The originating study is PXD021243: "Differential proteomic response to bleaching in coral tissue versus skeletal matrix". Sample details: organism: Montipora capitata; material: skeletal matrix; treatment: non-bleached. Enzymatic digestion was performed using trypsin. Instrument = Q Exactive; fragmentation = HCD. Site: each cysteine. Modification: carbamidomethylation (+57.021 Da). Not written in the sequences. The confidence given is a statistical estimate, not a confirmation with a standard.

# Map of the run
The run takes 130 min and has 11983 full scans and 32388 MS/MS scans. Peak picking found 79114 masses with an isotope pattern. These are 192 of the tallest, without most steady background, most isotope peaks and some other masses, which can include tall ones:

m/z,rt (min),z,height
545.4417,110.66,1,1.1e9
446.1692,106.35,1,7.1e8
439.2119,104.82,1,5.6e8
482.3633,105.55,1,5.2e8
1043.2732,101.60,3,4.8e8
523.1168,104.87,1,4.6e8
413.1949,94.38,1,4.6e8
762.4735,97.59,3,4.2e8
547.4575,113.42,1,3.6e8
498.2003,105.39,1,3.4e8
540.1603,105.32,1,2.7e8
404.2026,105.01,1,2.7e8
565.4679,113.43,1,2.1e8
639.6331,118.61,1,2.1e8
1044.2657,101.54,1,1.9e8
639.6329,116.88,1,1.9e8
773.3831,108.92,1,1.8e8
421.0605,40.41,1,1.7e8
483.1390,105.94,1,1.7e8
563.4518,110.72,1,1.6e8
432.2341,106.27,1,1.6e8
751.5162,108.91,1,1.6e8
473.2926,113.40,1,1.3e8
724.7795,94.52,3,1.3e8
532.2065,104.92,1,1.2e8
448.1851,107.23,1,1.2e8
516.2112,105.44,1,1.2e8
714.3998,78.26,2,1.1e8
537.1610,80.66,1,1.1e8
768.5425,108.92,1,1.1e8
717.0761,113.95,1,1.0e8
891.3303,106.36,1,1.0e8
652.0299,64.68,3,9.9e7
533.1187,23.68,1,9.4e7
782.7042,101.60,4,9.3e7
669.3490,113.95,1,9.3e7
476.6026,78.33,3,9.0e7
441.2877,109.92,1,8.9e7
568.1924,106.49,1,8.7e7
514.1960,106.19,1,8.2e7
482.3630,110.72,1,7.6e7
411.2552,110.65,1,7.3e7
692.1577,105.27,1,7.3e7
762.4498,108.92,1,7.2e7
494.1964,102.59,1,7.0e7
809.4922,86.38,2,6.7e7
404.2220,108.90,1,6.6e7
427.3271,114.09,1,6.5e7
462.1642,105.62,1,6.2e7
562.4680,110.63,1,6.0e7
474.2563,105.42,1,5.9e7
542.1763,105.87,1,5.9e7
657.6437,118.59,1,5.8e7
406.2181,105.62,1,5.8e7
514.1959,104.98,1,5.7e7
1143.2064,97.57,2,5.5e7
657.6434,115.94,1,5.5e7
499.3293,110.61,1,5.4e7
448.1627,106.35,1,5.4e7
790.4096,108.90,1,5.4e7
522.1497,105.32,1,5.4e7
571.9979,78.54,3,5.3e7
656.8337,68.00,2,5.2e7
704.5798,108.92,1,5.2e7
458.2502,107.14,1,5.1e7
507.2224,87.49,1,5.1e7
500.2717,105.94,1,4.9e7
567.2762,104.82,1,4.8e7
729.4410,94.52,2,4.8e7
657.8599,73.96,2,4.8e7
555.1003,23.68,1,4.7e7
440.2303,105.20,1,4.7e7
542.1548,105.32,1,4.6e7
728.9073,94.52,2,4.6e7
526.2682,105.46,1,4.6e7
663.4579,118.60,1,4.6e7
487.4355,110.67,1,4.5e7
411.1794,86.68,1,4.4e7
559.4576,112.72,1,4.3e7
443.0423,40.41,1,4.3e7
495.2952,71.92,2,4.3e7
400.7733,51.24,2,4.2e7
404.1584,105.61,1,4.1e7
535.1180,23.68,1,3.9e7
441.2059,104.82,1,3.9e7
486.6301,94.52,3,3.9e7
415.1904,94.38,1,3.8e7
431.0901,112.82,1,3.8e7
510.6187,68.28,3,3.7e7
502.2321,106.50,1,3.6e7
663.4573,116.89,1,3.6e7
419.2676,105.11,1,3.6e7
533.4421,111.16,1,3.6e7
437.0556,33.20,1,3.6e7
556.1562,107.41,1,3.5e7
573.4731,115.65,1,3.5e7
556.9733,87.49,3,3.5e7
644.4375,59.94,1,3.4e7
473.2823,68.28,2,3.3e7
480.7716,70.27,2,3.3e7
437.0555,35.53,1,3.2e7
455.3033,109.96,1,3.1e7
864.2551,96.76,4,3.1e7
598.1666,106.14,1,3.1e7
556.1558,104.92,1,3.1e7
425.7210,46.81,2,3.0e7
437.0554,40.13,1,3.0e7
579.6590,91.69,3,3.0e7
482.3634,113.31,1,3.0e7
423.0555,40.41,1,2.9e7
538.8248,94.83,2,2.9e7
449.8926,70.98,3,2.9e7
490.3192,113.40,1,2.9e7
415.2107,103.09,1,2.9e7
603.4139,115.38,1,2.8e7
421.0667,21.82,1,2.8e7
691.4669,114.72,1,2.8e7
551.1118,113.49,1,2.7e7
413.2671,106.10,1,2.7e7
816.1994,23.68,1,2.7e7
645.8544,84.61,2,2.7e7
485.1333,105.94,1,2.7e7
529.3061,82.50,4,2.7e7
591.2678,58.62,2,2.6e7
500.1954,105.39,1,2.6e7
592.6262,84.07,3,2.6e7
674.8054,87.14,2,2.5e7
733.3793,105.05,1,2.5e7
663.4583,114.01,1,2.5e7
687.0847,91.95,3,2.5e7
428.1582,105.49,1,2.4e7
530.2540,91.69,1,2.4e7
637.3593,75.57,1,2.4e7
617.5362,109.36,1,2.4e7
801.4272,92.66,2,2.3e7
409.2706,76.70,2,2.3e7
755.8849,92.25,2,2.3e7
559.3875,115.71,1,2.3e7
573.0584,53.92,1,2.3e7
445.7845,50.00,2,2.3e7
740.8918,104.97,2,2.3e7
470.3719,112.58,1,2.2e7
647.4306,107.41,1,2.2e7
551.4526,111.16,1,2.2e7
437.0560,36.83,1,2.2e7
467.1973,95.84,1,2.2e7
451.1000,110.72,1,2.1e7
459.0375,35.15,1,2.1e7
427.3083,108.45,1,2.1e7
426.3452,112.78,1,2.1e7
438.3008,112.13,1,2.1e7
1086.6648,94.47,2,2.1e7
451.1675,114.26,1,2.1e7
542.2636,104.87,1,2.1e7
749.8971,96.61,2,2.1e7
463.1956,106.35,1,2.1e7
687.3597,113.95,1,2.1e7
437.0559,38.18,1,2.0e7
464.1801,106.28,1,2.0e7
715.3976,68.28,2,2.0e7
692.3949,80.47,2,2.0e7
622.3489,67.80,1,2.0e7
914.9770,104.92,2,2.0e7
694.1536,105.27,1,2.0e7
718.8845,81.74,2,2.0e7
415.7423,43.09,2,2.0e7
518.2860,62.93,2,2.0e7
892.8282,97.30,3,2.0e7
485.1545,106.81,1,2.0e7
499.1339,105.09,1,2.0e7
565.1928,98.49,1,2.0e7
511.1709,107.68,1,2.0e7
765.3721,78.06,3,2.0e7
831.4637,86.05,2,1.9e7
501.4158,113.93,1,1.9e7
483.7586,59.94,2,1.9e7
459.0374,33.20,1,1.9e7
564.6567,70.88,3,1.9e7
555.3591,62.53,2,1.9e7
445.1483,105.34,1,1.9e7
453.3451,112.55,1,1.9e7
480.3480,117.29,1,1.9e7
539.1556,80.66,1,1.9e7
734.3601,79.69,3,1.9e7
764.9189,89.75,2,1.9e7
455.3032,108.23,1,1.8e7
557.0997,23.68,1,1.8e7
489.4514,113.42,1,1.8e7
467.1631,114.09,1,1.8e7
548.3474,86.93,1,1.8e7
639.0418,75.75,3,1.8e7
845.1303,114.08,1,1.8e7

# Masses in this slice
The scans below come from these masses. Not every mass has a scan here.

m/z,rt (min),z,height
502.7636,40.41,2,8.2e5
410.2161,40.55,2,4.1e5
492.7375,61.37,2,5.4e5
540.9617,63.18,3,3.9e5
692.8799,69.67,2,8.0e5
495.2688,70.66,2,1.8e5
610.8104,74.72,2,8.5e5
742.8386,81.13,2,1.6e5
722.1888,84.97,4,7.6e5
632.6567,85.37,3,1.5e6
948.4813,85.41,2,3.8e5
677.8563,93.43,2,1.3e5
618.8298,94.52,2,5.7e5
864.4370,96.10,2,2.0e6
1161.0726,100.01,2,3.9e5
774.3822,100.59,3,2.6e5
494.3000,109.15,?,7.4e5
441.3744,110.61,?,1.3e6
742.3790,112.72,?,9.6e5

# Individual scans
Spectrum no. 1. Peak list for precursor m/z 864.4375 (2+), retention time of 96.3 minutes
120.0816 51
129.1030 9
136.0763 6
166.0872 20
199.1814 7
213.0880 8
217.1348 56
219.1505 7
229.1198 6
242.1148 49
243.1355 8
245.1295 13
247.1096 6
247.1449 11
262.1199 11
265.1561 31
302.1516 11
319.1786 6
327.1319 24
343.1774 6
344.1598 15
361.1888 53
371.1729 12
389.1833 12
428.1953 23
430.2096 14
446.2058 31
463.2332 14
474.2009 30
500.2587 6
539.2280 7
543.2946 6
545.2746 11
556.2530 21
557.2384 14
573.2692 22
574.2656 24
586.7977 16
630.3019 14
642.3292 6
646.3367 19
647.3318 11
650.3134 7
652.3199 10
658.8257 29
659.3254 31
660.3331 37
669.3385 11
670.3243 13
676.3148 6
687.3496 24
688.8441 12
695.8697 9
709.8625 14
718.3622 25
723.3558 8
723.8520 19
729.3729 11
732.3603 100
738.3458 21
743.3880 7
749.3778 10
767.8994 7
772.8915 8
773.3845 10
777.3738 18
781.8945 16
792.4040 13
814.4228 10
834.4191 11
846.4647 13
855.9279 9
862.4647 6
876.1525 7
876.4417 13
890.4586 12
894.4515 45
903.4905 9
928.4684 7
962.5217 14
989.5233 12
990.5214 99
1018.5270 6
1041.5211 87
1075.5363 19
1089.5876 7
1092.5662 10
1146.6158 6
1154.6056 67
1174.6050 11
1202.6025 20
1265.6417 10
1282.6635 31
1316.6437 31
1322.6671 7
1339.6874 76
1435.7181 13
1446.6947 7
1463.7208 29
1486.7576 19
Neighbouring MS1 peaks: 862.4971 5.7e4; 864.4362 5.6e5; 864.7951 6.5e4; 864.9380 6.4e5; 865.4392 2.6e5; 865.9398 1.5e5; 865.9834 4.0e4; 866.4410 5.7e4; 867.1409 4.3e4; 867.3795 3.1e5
Interpreted peaks: 166.0872 = y1, 265.1561 = y2, 738.3458 = y6, 894.4515 = y7, 1041.5211 = y8, 1154.6056 = y9, 1282.6635 = y10, 1339.6874 = y11, 1486.7576 = y12, 792.4040 = y13++, 242.1148 = b3, 389.1833 = b4, 446.2058 = b5, 574.2656 = b6, 687.3496 = b7, 834.4191 = b8, 990.5214 = b9, 1202.6025 = b11, 1316.6437 = b12, 658.8257 = b12++, 1463.7208 = b13, 732.3603 = b13++, 781.8945 = b14++, 247.1449 = y2-H2O, 876.4417 = y7-H2O, 1265.6417 = y10-NH3, 1322.6671 = y11-NH3, 371.1729 = b4-H2O, 428.1953 = b5-H2O, 556.2530 = b6-H2O, 557.2384 = b6-NH3, 669.3385 = b7-H2O, 670.3243 = b7-NH3, 650.3134 = b12-NH3++, 1446.6947 = b13-NH3, 723.3558 = b13-H2O++, 723.8520 = b13-NH3++, 772.8915 = b14-H2O++, 773.3845 = b14-NH3++, 361.1888 = a4, 962.5217 = a9, 1174.6050 = a11, 1435.7181 = a13, 855.9279 = prec-NH3++, 213.0880 = PD internal, 217.1348 = PF-CO internal, 245.1295 = PF internal, 262.1199 = NF internal, 302.1516 = GPF internal, 327.1319 = PDN internal, 430.2096 = PFGQ internal, 474.2009 = PDNF internal, 543.2946 = PFGQL internal, 573.2692 = PDNFV internal, 120.0816 = imm. F, 659.3254 = b12++ iso1
Peptide: SGPFGQLFRPDNFVF
Confidence: 0.50
Next best: SGPFGQIFRPDNFVF (confidence 0.50)
These differ only by I and L, which have the same mass.

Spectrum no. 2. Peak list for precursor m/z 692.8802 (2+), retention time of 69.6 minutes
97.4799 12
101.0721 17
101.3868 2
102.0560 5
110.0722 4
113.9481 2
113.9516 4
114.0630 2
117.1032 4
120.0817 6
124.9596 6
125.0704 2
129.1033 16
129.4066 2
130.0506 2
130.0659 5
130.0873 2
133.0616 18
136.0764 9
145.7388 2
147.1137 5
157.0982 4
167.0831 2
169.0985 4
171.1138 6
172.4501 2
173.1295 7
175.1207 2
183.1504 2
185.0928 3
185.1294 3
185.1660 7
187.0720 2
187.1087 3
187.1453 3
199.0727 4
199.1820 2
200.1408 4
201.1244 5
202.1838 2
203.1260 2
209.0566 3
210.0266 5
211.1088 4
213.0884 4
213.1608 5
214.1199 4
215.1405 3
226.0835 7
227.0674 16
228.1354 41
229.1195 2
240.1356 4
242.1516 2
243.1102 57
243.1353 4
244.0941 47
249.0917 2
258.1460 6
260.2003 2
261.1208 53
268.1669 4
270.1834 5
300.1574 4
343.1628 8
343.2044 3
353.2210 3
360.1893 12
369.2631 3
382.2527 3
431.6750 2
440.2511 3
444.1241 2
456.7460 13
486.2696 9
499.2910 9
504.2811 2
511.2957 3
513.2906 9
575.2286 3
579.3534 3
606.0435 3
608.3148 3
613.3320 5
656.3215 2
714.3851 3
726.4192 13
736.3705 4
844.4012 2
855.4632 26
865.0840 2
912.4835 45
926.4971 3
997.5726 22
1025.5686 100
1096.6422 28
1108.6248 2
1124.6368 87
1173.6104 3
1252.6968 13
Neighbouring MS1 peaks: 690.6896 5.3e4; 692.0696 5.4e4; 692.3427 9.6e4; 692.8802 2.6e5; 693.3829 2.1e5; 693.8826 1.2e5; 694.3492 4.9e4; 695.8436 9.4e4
Interpreted peaks: 133.0616 = y1, 261.1208 = y2, 360.1893 = y3, 213.1608 = b2, 369.2631 = b3, 613.3320 = b5, 726.4192 = b6, 855.4632 = b7, 912.4835 = b8, 456.7460 = b8++, 1025.5686 = b9, 513.2906 = b9++, 1124.6368 = b10, 1252.6968 = b11, 243.1102 = y2-H2O, 244.0941 = y2-NH3, 343.1628 = y3-NH3, 504.2811 = b9-H2O++, 185.1660 = a2, 997.5726 = a9, 1096.6422 = a10, 171.1138 = GL internal, 187.0720 = EG internal, 200.1408 = VQ-CO internal, 215.1405 = EL-CO internal, 228.1354 = VQ internal, 243.1353 = EL internal, 270.1834 = GLV internal, 300.1574 = LEG internal, 101.0721 = imm. Q, 102.0560 = imm. E
Peptide: VLRDELEGLVQN
Confidence: 0.99

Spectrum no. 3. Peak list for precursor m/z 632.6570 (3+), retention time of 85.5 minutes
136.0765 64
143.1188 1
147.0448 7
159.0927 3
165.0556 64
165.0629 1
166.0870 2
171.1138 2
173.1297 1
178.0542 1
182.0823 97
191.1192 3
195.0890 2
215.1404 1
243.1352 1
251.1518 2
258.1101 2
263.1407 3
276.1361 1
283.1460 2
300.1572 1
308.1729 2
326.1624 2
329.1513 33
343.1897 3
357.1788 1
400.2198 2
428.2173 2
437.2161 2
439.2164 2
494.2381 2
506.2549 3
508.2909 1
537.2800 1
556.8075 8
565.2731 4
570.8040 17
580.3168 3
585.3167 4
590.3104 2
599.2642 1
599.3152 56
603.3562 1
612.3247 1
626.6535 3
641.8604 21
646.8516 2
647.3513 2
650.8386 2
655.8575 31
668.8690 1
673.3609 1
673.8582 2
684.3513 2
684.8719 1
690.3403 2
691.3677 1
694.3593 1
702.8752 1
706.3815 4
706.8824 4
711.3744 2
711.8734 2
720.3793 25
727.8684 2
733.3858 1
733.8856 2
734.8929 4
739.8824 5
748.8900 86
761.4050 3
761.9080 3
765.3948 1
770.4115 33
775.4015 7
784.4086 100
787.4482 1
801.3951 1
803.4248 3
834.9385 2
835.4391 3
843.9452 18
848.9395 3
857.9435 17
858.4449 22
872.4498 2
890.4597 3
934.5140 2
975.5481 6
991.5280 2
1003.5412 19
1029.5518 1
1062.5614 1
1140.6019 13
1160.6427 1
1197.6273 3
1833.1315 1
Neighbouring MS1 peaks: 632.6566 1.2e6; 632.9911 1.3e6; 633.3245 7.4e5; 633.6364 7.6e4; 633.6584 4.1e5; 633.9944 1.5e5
Interpreted peaks: 182.0823 = y1, 329.1513 = y2, 343.1897 = b2, 506.2549 = b3, 690.3403 = b5, 803.4248 = b6, 890.4597 = b7, 1003.5412 = b8, 1140.6019 = b9, 570.8040 = b9++, 1197.6273 = b10, 599.3152 = b10++, 655.8575 = b11++, 720.3793 = b12++, 748.8900 = b13++, 784.4086 = b14++, 857.9435 = b15++, 326.1624 = b2-NH3, 872.4498 = b7-H2O, 437.2161 = b7-NH3++, 590.3104 = b10-H2O++, 646.8516 = b11-H2O++, 711.3744 = b12-H2O++, 739.8824 = b13-H2O++, 775.4015 = b14-H2O++, 848.9395 = b15-H2O++, 975.5481 = a8, 626.6535 = prec-H2O+++, 143.1188 = GI-CO internal, 171.1138 = GI internal, 195.0890 = HG internal, 215.1404 = IE-CO internal, 243.1352 = IE internal, 251.1518 = IH internal, 258.1101 = EGA internal, 276.1361 = GAF internal, 300.1572 = GIE internal, 308.1729 = IHG internal, 357.1788 = GIEG internal, 136.0765 = imm. Y, 159.0927 = imm. W, 647.3513 = b11-H2O++ iso1, 711.8734 = b12-H2O++ iso1, 858.4449 = b15++ iso1
Peptide: WRYPSLSIHGIEGAFY
Confidence: 0.99

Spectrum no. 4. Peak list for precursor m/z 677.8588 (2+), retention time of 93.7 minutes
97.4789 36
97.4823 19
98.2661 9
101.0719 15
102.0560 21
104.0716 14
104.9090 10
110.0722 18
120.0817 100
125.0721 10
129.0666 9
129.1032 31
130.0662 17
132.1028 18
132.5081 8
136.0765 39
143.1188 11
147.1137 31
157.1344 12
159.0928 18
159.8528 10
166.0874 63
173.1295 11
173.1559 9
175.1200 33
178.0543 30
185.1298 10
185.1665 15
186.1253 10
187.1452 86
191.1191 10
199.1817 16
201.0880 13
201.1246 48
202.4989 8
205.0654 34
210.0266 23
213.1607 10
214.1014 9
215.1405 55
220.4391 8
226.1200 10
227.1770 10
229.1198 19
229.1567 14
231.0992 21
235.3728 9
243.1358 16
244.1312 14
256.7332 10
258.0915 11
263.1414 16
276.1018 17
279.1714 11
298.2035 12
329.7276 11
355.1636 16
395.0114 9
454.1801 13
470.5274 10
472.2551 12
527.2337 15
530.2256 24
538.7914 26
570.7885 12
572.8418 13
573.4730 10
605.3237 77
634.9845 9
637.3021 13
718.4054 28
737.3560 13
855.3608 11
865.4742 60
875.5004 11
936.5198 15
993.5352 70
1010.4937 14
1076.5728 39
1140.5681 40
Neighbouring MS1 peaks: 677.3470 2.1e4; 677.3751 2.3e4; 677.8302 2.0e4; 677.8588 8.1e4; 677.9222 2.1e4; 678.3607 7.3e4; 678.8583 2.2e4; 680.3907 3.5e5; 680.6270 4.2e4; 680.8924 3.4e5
Interpreted peaks: 175.1200 = y1, 605.3237 = y4, 718.4054 = y5, 865.4742 = y6, 936.5198 = y7, 993.5352 = y8, 1140.5681 = y9, 570.7885 = y9++, 215.1405 = b2, 637.3021 = b6, 1076.5728 = y9-CH4SO, 538.7914 = y9-CH4SO++, 187.1452 = a2, 276.1018 = M(ox)GA internal, 120.0817 = imm. F, 159.0928 = imm. W
Peptide: TIM(ox)GAFLPWFR
Confidence: 0.99

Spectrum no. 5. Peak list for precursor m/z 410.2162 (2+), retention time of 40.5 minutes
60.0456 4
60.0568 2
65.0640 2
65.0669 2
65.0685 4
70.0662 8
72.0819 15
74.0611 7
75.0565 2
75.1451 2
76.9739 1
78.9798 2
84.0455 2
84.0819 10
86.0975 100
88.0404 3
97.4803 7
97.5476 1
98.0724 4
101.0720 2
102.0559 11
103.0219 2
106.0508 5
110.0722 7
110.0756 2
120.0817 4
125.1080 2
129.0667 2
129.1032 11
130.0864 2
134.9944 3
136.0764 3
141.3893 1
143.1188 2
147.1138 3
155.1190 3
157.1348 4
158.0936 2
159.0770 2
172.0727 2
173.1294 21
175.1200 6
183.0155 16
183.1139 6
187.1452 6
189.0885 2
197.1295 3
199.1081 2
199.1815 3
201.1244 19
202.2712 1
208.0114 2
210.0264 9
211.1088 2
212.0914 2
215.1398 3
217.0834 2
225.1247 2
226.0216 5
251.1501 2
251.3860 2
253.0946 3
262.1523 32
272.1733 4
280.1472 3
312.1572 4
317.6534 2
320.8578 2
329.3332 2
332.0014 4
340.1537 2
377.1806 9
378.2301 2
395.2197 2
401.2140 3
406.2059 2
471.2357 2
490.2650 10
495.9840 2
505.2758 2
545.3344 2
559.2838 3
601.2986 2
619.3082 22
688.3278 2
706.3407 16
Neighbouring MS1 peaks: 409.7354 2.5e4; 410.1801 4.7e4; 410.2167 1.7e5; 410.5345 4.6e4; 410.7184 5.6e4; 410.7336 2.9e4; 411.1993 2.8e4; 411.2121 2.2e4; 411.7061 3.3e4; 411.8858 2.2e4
Interpreted peaks: 175.1200 = y1, 262.1523 = y2, 377.1806 = y3, 490.2650 = y4, 619.3082 = y5, 706.3407 = y6, 201.1244 = b2, 158.0936 = y1-NH3, 601.2986 = y5-H2O, 688.3278 = y6-H2O, 183.1139 = b2-H2O, 312.1572 = b3-H2O, 173.1294 = a2, 401.2140 = prec-H2O++, 189.0885 = SE-CO internal, 217.0834 = SE internal, 60.0456 = imm. S, 84.0455 = imm. E-H2O, 86.0975 = imm. L/I, 88.0404 = imm. D, 102.0559 = imm. E
Peptide: LSELDSR
Confidence: 0.95

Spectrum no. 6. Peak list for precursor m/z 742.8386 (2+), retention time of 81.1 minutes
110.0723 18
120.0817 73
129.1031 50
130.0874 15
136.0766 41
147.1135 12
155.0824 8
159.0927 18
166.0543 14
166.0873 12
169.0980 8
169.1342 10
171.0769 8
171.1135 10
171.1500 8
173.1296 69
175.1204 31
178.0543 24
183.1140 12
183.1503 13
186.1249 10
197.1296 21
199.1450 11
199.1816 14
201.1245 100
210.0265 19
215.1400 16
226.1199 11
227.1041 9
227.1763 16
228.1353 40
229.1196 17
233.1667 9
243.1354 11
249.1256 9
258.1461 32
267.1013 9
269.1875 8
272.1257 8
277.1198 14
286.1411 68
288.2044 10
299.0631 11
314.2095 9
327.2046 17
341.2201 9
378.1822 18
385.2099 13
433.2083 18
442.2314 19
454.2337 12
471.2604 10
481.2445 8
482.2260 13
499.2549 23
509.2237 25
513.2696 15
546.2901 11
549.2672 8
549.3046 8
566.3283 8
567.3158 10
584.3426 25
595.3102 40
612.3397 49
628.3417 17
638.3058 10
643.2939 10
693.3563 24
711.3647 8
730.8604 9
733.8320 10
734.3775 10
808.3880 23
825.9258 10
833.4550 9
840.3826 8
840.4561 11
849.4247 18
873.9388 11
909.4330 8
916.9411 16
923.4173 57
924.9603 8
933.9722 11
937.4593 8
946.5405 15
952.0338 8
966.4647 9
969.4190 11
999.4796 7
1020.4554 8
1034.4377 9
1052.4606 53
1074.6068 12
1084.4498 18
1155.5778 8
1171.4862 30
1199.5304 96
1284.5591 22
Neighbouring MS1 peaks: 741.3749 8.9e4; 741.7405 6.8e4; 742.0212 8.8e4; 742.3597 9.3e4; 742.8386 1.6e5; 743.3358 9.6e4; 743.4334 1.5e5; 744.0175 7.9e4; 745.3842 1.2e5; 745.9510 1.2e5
Interpreted peaks: 175.1204 = y1, 546.2901 = y4, 693.3563 = y5, 808.3880 = y6, 923.4173 = y7, 1199.5304 = y9, 286.1411 = b3, 433.2083 = b4, 1052.4606 = b9, 1034.4377 = b9-H2O, 258.1461 = a3, 733.8320 = prec-H2O++, 120.0817 = imm. F
Peptide: DGIFEDDFIEER
Confidence: 0.99

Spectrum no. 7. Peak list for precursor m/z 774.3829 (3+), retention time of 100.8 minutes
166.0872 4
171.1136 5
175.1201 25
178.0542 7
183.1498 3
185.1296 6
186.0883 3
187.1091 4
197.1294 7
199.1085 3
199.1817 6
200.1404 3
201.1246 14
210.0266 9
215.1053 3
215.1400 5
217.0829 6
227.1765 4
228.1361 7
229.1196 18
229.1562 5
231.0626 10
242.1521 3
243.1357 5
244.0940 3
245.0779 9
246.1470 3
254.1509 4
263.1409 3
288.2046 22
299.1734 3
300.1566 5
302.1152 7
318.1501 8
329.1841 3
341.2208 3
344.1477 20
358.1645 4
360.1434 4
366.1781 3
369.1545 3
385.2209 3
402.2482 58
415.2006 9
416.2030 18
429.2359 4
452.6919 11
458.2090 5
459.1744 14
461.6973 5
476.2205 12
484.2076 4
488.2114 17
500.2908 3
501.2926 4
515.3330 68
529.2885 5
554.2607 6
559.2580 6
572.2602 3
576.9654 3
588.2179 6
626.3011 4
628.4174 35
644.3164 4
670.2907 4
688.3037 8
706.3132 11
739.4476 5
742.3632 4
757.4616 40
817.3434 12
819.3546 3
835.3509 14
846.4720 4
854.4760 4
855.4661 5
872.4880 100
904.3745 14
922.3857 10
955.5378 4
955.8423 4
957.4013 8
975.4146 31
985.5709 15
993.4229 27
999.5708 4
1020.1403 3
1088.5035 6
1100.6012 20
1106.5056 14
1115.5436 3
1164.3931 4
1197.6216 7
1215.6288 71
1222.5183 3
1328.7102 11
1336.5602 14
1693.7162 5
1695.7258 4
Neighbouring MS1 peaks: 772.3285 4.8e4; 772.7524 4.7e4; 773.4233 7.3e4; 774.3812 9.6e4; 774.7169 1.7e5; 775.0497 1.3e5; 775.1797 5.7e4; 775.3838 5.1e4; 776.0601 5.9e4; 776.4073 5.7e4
Interpreted peaks: 175.1201 = y1, 288.2046 = y2, 402.2482 = y3, 515.3330 = y4, 628.4174 = y5, 757.4616 = y6, 872.4880 = y7, 985.5709 = y8, 1100.6012 = y9, 1215.6288 = y10, 1328.7102 = y11, 171.1136 = b2, 318.1501 = b3, 476.2205 = b5, 706.3132 = b7, 835.3509 = b8, 922.3857 = b9, 993.4229 = b10, 1106.5056 = b11, 1336.5602 = b13, 1693.7162 = b16, 385.2209 = y3-NH3, 739.4476 = y6-H2O, 854.4760 = y7-H2O, 855.4661 = y7-NH3, 1197.6216 = y10-H2O, 254.1509 = b3-CH4SO, 458.2090 = b5-H2O, 559.2580 = b6-H2O, 688.3037 = b7-H2O, 817.3434 = b8-H2O, 904.3745 = b9-H2O, 975.4146 = b10-H2O, 1088.5035 = b11-H2O, 185.1296 = AI internal, 199.1817 = IL-CO internal, 200.1404 = LN-CO internal, 201.1246 = ID-CO internal, 215.1400 = EI-CO internal, 217.0829 = ES internal, 227.1765 = IL internal, 228.1361 = LN internal, 229.1196 = ID internal, 231.0626 = DD internal, 243.1357 = EI internal, 245.0779 = DE internal, 300.1566 = AID internal, 341.2208 = ILN internal, 344.1477 = IDD internal, 358.1645 = LDE internal, 360.1434 = TEE internal, 459.1744 = DDLD internal
Peptide: AVM(ox)GTTEESAIDDLDEILNIR
Confidence: 0.99

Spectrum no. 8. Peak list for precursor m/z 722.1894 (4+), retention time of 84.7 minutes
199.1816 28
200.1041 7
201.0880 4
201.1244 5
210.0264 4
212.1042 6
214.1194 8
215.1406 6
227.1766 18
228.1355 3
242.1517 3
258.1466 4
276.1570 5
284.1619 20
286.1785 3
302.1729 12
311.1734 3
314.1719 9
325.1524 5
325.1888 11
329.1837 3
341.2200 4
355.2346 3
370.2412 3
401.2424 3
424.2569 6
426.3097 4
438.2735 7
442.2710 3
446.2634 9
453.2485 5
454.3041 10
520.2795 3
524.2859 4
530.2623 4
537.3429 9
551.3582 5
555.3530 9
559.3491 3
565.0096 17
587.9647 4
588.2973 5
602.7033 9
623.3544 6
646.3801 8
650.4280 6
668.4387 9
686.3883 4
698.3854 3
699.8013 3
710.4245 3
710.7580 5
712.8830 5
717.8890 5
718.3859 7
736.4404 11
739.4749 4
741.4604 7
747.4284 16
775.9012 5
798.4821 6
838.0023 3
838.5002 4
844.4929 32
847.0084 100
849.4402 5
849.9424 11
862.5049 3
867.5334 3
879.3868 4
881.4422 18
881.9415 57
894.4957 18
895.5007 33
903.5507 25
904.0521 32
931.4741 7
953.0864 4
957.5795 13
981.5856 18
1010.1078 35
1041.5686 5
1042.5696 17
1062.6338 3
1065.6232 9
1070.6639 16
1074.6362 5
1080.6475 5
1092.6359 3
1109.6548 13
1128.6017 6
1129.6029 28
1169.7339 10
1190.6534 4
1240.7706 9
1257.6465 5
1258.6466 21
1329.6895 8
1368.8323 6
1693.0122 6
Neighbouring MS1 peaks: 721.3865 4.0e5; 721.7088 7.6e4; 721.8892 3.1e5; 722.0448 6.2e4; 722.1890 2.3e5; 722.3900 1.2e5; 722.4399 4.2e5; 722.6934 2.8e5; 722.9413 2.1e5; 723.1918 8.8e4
Interpreted peaks: 844.4929 = y8, 957.5795 = y9, 1070.6639 = y10, 1169.7339 = y11, 1240.7706 = y12, 1368.8323 = y13, 741.4604 = y14++, 798.4821 = y15++, 1693.0122 = y16, 847.0084 = y16++, 565.0096 = y16+++, 903.5507 = y17++, 602.7033 = y17+++, 953.0864 = y18++, 1010.1078 = y20++, 1109.6548 = y22++, 227.1766 = b2, 355.2346 = b4, 454.3041 = b5, 555.3530 = b6, 668.4387 = b7, 739.4749 = b8, 867.5334 = b9, 981.5856 = b11, 1080.6475 = b12, 838.0023 = y16-H2O++, 838.5002 = y16-NH3++, 1065.6232 = y21-NH3++, 537.3429 = b6-H2O, 650.4280 = b7-H2O, 1062.6338 = b12-H2O, 199.1816 = a2, 426.3097 = a5, 200.1041 = AQ internal, 201.1244 = VT internal, 212.1042 = PN internal, 214.1194 = GGV internal, 215.1406 = TI internal, 228.1355 = NI internal, 242.1517 = IQ internal, 258.1466 = GVT internal, 286.1785 = TIA internal, 325.1888 = LPN internal, 329.1837 = AGVT internal, 341.2200 = LAGV internal, 424.2569 = VLPN internal, 438.2735 = LPNI internal, 453.2485 = PNIQ internal, 524.2859 = PNIQA internal, 623.3544 = PNIQAV internal, 904.0521 = y17++ iso1
Peptide: LLAGVTIAQGGVLPNIQAVLLPKKTAGDK
Confidence: 0.99

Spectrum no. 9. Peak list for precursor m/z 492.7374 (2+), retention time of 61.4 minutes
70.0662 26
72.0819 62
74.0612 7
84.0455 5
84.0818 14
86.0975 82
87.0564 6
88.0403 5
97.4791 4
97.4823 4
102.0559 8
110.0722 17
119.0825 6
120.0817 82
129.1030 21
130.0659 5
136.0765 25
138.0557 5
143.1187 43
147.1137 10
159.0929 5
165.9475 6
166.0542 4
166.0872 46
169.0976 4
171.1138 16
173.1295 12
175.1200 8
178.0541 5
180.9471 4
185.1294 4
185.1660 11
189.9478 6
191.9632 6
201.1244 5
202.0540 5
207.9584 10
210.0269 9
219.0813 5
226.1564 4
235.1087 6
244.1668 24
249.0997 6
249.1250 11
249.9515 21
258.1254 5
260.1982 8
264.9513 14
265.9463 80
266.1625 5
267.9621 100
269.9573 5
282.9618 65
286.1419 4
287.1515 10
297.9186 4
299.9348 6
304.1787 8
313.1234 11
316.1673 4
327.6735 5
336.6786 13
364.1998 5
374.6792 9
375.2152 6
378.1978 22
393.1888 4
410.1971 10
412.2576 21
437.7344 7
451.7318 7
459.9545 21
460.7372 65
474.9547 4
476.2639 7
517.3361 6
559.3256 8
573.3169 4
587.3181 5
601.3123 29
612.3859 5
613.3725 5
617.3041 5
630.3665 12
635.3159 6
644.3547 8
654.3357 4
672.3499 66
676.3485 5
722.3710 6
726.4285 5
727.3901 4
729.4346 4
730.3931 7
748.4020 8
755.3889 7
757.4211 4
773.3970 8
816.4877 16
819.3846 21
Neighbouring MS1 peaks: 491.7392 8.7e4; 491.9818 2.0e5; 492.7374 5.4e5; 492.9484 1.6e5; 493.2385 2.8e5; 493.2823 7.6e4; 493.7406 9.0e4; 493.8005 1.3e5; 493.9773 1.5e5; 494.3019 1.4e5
Interpreted peaks: 166.0872 = y1, 313.1234 = y2, 304.1787 = b2, 375.2152 = b3, 601.3123 = b5, 672.3499 = b6, 336.6786 = b6++, 819.3846 = b7, 410.1971 = b7++, 249.1250 = y2-CH4SO, 773.3970 = y7-CH4SO, 287.1515 = b2-NH3, 654.3357 = b6-H2O, 327.6735 = b6-H2O++, 755.3889 = b7-CH4SO, 573.3169 = a5, 644.3547 = a6, 460.7372 = prec-CH4SO++, 70.0662 = imm. P, 84.0455 = imm. E-H2O, 102.0559 = imm. E, 120.0817 = imm. F
Peptide: FRAPEAM(ox)F
Confidence: 0.98

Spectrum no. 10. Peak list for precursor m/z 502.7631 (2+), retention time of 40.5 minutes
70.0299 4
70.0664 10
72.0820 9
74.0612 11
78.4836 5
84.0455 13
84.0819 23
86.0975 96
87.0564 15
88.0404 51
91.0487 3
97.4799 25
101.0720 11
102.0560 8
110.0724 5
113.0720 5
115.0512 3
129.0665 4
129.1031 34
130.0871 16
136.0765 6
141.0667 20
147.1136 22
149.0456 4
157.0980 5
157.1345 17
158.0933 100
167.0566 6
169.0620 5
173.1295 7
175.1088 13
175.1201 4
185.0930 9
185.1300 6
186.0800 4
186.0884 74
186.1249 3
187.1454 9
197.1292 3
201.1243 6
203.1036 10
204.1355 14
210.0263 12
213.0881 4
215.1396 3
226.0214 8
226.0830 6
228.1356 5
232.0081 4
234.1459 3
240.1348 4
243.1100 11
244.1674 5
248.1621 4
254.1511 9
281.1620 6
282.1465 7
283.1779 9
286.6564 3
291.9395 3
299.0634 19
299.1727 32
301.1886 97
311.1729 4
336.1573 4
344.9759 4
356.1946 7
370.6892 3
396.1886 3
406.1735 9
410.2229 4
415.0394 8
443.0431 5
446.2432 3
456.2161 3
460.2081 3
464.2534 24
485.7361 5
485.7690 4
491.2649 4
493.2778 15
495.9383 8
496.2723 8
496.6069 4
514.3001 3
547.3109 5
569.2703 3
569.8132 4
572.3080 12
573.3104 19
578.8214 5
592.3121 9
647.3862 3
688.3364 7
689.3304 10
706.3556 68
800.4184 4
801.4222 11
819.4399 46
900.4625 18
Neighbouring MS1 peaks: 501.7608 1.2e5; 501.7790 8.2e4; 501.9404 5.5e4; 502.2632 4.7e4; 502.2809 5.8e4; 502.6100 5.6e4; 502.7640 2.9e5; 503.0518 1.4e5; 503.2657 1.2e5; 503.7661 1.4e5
Interpreted peaks: 147.1136 = y1, 204.1355 = y2, 301.1886 = y3, 464.2534 = y4, 592.3121 = y5, 706.3556 = y6, 819.4399 = y7, 410.2229 = y7++, 186.0884 = b2, 299.1727 = b3, 129.1031 = y1-H2O, 130.0871 = y1-NH3, 186.1249 = y2-H2O, 283.1779 = y3-H2O, 446.2432 = y4-H2O, 689.3304 = y6-NH3, 169.0620 = b2-NH3, 281.1620 = b3-H2O, 282.1465 = b3-NH3, 396.1886 = b4-NH3, 87.0564 = a1, 158.0933 = a2, 157.1345 = AI-CO internal, 185.1300 = AI internal, 228.1356 = IN internal, 243.1100 = NQ internal, 356.1946 = INQ internal, 406.1735 = NQY internal, 70.0664 = imm. P, 84.0455 = imm. Q-NH3, 84.0819 = imm. K-NH3, 86.0975 = imm. L/I, 101.0720 = imm. Q, 136.0765 = imm. Y
Peptide: NAINQYPGK
Confidence: 0.99

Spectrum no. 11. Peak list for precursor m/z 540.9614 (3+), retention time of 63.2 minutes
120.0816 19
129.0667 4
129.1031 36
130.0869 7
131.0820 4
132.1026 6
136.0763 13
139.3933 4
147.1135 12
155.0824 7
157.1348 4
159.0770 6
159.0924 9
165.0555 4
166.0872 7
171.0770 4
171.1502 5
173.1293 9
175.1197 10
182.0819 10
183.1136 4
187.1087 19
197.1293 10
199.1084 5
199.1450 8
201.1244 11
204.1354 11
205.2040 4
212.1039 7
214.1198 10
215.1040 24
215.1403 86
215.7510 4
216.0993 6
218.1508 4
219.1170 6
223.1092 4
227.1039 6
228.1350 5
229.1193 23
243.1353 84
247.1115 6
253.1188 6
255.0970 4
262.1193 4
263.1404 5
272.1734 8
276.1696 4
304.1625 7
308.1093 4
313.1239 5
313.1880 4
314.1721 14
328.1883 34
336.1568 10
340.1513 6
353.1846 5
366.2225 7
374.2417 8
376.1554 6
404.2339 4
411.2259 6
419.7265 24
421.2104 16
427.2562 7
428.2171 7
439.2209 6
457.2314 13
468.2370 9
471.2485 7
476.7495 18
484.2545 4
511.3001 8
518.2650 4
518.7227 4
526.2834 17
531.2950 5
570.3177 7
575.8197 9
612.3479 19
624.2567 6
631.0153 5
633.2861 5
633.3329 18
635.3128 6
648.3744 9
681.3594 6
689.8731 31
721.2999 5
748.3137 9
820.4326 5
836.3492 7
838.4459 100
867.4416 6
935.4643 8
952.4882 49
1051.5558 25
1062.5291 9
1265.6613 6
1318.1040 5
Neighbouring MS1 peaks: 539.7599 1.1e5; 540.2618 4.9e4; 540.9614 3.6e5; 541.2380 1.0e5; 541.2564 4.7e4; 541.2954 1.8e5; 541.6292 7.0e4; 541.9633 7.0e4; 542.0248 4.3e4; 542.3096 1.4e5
Interpreted peaks: 147.1135 = y1, 218.1508 = y2, 374.2417 = y4, 511.3001 = y5, 612.3479 = y6, 838.4459 = y8, 419.7265 = y8++, 952.4882 = y9, 476.7495 = y9++, 1051.5558 = y10, 526.2834 = y10++, 575.8197 = y11++, 1265.6613 = y12, 633.3329 = y12++, 689.8731 = y13++, 243.1353 = b2, 471.2485 = b4, 570.3177 = b5, 129.1031 = y1-H2O, 130.0869 = y1-NH3, 201.1244 = y2-NH3, 820.4326 = y8-H2O, 935.4643 = y9-NH3, 468.2370 = y9-NH3++, 681.3594 = y13-NH3++, 215.1403 = a2, 171.1502 = VV-CO internal, 187.1087 = DV-CO internal, 199.1084 = PE-CO internal, 199.1450 = VV internal, 212.1039 = NP internal, 214.1198 = VN internal, 215.1040 = DV internal, 227.1039 = PE internal, 228.1350 = GVA internal, 229.1193 = ID internal, 313.1880 = VVN internal, 314.1721 = DVV internal, 328.1883 = IDV internal, 427.2562 = IDVV internal, 428.2171 = DVVN internal, 457.2314 = EIDV internal
Peptide: LEIDVVNPETHGVAK
Confidence: 0.99

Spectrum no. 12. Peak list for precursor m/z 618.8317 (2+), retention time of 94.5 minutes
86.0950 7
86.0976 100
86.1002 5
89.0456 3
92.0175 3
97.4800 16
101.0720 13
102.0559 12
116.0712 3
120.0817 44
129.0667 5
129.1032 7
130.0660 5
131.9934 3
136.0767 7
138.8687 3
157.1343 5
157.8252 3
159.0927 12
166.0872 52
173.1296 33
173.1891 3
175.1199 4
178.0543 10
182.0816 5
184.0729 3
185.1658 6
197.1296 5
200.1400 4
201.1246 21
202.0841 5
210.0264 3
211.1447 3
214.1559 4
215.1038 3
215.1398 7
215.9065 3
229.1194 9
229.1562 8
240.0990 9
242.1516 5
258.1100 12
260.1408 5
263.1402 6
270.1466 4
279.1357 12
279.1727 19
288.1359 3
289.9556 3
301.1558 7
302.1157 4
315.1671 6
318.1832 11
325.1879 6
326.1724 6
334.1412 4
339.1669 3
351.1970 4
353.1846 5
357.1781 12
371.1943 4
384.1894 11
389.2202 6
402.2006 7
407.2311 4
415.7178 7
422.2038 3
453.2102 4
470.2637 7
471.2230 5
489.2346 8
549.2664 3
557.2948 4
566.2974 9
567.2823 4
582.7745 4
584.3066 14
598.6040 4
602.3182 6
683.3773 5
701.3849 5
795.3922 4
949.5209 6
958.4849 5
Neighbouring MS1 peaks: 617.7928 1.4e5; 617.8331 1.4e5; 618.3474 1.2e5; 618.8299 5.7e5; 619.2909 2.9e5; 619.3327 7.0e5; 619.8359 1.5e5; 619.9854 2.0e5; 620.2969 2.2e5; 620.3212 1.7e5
Interpreted peaks: 166.0872 = y1, 279.1727 = y2, 407.2311 = y3, 201.1246 = b2, 315.1671 = b3, 402.2006 = b4, 489.2346 = b5, 602.3182 = b6, 701.3849 = b7, 958.4849 = b9, 389.2202 = y3-H2O, 384.1894 = b4-H2O, 471.2230 = b5-H2O, 584.3066 = b6-H2O, 683.3773 = b7-H2O, 173.1296 = a2, 184.0729 = NS-H2O internal, 202.0841 = NS internal, 214.1559 = QL-CO internal, 229.1194 = VE internal, 240.0990 = EQ-H2O internal, 242.1516 = QL internal, 258.1100 = EQ internal, 339.1669 = VEQ-H2O internal, 353.1846 = EQL-H2O internal, 357.1781 = VEQ internal, 371.1943 = EQL internal, 470.2637 = IVEQ internal, 86.0976 = imm. L/I, 101.0720 = imm. Q, 102.0559 = imm. E, 120.0817 = imm. F
Peptide: SINSSIVEQLF
Confidence: 0.99

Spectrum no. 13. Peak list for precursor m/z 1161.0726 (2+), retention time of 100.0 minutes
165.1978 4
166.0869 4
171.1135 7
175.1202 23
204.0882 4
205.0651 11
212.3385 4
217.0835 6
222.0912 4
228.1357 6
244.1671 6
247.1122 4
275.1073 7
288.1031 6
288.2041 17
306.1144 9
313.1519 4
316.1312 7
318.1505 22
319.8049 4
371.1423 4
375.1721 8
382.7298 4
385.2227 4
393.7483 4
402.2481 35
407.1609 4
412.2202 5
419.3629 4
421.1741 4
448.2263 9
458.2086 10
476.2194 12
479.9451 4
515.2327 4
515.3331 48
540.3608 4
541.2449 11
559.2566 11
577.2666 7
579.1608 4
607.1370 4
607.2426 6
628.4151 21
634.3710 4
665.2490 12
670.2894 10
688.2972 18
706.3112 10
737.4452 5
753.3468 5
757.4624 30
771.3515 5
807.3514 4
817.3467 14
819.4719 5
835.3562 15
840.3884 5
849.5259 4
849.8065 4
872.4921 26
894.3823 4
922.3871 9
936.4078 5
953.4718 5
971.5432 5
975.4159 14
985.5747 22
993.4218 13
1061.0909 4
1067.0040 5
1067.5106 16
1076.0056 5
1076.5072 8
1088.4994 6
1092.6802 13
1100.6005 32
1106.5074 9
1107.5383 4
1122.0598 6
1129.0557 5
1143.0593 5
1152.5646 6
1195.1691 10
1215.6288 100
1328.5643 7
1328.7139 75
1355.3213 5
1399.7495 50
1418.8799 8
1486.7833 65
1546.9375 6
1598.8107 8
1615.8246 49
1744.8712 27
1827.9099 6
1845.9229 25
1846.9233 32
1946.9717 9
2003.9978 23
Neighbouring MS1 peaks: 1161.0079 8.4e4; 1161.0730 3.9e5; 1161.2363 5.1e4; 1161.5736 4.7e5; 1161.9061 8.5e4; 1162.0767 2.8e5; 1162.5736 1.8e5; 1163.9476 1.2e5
The same neutral mass as scan 7, in a different charge state. Recurring here: scan 7's y4, y5, y6, y7, y8, y9, y10 and y11.
Interpreted peaks: 175.1202 = y1, 288.2041 = y2, 402.2481 = y3, 515.3331 = y4, 628.4151 = y5, 757.4624 = y6, 872.4921 = y7, 985.5747 = y8, 1100.6005 = y9, 1215.6288 = y10, 1328.7139 = y11, 1399.7495 = y12, 1486.7833 = y13, 1615.8246 = y14, 1744.8712 = y15, 1845.9229 = y16, 1946.9717 = y17, 2003.9978 = y18, 1076.0056 = y19++, 171.1135 = b2, 318.1505 = b3, 375.1721 = b4, 476.2194 = b5, 577.2666 = b6, 706.3112 = b7, 835.3562 = b8, 922.3871 = b9, 993.4218 = b10, 1106.5074 = b11, 385.2227 = y3-NH3, 1598.8107 = y14-NH3, 1827.9099 = y16-H2O, 1067.0040 = y19-H2O++, 1067.5106 = y19-NH3++, 412.2202 = b5-CH4SO, 458.2086 = b5-H2O, 559.2566 = b6-H2O, 688.2972 = b7-H2O, 771.3515 = b8-CH4SO, 817.3467 = b8-H2O, 975.4159 = b10-H2O, 1088.4994 = b11-H2O, 448.2263 = a5, 1152.5646 = prec-NH3++, 205.0651 = M(ox)G internal, 217.0835 = ES internal, 228.1357 = LN internal, 247.1122 = VM(ox) internal, 288.1031 = M(ox)GT-H2O internal, 306.1144 = M(ox)GT internal, 407.1609 = M(ox)GTT internal, 1076.5072 = y19++ iso1, 1846.9233 = y16 iso1
Peptide: AVM(ox)GTTEESAIDDLDEILNIR
Confidence: 0.99

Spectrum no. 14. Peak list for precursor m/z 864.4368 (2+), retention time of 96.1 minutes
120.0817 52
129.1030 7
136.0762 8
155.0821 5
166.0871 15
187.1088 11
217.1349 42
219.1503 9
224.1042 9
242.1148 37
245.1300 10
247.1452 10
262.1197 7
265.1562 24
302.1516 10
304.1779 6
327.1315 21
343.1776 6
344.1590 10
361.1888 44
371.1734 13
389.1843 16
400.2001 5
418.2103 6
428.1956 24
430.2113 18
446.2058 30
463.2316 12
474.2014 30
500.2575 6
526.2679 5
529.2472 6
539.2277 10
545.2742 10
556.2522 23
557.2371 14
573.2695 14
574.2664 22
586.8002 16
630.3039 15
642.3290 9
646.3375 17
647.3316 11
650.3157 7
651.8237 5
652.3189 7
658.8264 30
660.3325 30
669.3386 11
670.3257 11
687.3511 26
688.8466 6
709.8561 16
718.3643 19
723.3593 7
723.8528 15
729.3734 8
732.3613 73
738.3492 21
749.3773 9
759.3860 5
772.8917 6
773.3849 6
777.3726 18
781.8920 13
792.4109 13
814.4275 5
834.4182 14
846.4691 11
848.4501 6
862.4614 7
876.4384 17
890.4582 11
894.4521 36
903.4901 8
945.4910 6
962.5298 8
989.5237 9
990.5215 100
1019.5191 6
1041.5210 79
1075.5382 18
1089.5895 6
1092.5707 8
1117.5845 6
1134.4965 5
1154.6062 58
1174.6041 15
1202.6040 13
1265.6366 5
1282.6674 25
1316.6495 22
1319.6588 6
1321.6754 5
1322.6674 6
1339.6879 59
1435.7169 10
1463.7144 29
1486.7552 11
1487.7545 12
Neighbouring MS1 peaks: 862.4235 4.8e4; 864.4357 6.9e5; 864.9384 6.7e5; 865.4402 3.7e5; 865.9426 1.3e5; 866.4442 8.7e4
Interpreted peaks: 166.0871 = y1, 265.1562 = y2, 526.2679 = y4, 738.3492 = y6, 894.4521 = y7, 1041.5210 = y8, 1154.6062 = y9, 1282.6674 = y10, 1339.6879 = y11, 1486.7552 = y12, 792.4109 = y13++, 242.1148 = b3, 389.1843 = b4, 446.2058 = b5, 574.2664 = b6, 687.3511 = b7, 834.4182 = b8, 990.5215 = b9, 1202.6040 = b11, 1316.6495 = b12, 658.8264 = b12++, 1463.7144 = b13, 732.3613 = b13++, 781.8920 = b14++, 247.1452 = y2-H2O, 876.4384 = y7-H2O, 1265.6366 = y10-NH3, 1321.6754 = y11-H2O, 1322.6674 = y11-NH3, 224.1042 = b3-H2O, 371.1734 = b4-H2O, 428.1956 = b5-H2O, 556.2522 = b6-H2O, 557.2371 = b6-NH3, 669.3386 = b7-H2O, 670.3257 = b7-NH3, 650.3157 = b12-NH3++, 723.3593 = b13-H2O++, 723.8528 = b13-NH3++, 772.8917 = b14-H2O++, 773.3849 = b14-NH3++, 361.1888 = a4, 418.2103 = a5, 962.5298 = a9, 1174.6041 = a11, 1435.7169 = a13, 155.0821 = GP internal, 217.1349 = PF-CO internal, 245.1300 = PF internal, 262.1197 = NF internal, 302.1516 = GPF internal, 304.1779 = FR internal, 327.1315 = PDN internal, 430.2113 = PFGQ internal, 474.2014 = PDNF internal, 573.2695 = PDNFV internal, 120.0817 = imm. F, 1487.7545 = y12 iso1
Peptide: SGPFGQLFRPDNFVF
Confidence: 0.50
Next best: SGPFGQIFRPDNFVF (confidence 0.50)
These differ only by I and L, which have the same mass.

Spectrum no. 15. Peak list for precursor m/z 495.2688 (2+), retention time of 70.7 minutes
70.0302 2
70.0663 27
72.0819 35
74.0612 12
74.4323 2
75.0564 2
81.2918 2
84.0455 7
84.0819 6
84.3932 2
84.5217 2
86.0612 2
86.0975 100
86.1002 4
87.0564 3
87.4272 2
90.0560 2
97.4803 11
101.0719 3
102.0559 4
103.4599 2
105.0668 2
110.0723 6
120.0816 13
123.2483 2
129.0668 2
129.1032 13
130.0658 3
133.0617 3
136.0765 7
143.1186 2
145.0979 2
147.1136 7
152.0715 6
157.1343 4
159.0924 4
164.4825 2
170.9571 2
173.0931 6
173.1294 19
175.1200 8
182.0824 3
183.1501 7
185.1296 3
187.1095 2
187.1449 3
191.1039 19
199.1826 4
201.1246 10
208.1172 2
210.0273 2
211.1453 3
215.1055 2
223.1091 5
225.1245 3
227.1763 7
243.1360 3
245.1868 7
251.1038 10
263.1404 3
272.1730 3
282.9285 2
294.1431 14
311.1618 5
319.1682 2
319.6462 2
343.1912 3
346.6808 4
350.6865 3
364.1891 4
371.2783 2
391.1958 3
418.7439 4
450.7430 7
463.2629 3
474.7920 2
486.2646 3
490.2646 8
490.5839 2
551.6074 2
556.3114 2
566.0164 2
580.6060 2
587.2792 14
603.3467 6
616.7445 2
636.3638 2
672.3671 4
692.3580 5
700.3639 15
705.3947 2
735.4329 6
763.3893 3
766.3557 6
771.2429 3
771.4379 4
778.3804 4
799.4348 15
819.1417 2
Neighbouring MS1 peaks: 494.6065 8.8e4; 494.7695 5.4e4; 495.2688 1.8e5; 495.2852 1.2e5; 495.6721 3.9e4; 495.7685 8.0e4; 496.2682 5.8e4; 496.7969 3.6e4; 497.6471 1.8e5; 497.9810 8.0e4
Interpreted peaks: 90.0560 = y1, 191.1039 = y2, 343.1912 = b2, 587.2792 = b4, 294.1431 = b4++, 700.3639 = b5, 350.6865 = b5++, 799.4348 = b6, 450.7430 = b7++, 173.0931 = y2-H2O, 636.3638 = b5-CH4SO, 735.4329 = b6-CH4SO, 672.3671 = a5, 771.4379 = a6, 486.2646 = prec-H2O++, 173.1294 = VT-CO internal, 201.1246 = VT internal, 70.0663 = imm. P, 72.0819 = imm. V, 74.0612 = imm. T, 86.0975 = imm. L/I, 159.0924 = imm. W
Peptide: RWPM(ox)LVTA
Confidence: 0.95

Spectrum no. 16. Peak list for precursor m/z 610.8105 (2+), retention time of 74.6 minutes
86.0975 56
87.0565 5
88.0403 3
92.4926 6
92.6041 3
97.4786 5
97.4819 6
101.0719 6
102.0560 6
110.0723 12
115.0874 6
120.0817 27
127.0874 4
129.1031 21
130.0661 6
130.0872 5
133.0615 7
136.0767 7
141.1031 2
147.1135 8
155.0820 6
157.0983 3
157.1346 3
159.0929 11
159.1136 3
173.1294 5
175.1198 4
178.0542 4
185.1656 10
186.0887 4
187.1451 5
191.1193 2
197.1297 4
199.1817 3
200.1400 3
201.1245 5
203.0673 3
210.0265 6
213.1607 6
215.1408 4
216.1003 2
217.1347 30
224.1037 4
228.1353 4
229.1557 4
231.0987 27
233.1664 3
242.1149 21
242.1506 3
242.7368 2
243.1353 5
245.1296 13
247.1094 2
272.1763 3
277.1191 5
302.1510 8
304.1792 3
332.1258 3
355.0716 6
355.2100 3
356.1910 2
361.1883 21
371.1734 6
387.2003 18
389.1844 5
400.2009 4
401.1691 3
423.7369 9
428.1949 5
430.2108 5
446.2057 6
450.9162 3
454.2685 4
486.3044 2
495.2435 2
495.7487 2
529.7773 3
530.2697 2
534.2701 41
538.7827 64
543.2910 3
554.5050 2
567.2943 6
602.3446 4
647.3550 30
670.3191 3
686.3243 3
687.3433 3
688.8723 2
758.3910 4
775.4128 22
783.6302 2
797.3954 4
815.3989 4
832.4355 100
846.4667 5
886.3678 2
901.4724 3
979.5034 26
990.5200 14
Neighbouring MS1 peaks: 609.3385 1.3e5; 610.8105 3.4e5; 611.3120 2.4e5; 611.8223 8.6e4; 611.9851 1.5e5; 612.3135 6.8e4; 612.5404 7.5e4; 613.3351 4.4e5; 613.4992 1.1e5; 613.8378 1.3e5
Interpreted peaks: 231.0987 = y2, 387.2003 = y3, 534.2701 = y4, 647.3550 = y5, 775.4128 = y6, 832.4355 = y7, 979.5034 = y8, 538.7827 = y9++, 567.2943 = y10++, 242.1149 = b3, 389.1844 = b4, 446.2057 = b5, 687.3433 = b7, 990.5200 = b9, 758.3910 = y6-NH3, 529.7773 = y9-H2O++, 530.2697 = y9-NH3++, 224.1037 = b3-H2O, 371.1734 = b4-H2O, 428.1949 = b5-H2O, 670.3191 = b7-NH3, 361.1883 = a4, 127.0874 = GP-CO internal, 155.0820 = GP internal, 186.0887 = GQ internal, 217.1347 = PF-CO internal, 242.1506 = QL internal, 245.1296 = PF internal, 302.1510 = GPF internal, 304.1792 = FR internal, 430.2108 = PFGQ internal, 86.0975 = imm. L/I, 88.0403 = imm. D, 101.0719 = imm. Q, 120.0817 = imm. F
Peptide: SGPFGQLFRPD
Confidence: 0.50
Next best: SGPFGQIFRPD (confidence 0.50)
These differ only by I and L, which have the same mass.

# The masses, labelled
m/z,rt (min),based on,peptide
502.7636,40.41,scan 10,NAINQYPGK
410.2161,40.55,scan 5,LSELDSR
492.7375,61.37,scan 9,FRAPEAM(ox)F
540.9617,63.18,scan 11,LEIDVVNPETHGVAK
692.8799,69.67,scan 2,VLRDELEGLVQN
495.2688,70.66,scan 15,RWPM(ox)LVTA
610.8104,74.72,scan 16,SGPFGQLFRPD (I or L uncertain)
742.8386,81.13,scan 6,DGIFEDDFIEER
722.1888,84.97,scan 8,LLAGVTIAQGGVLPNIQAVLLPKKTAGDK
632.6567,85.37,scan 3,WRYPSLSIHGIEGAFY
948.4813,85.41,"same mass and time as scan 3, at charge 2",WRYPSLSIHGIEGAFY
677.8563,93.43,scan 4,TIM(ox)GAFLPWFR
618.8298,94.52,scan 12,SINSSIVEQLF
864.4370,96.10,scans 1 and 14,SGPFGQLFRPDNFVF (I or L uncertain)
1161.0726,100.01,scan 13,AVM(ox)GTTEESAIDDLDEILNIR
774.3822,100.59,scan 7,AVM(ox)GTTEESAIDDLDEILNIR
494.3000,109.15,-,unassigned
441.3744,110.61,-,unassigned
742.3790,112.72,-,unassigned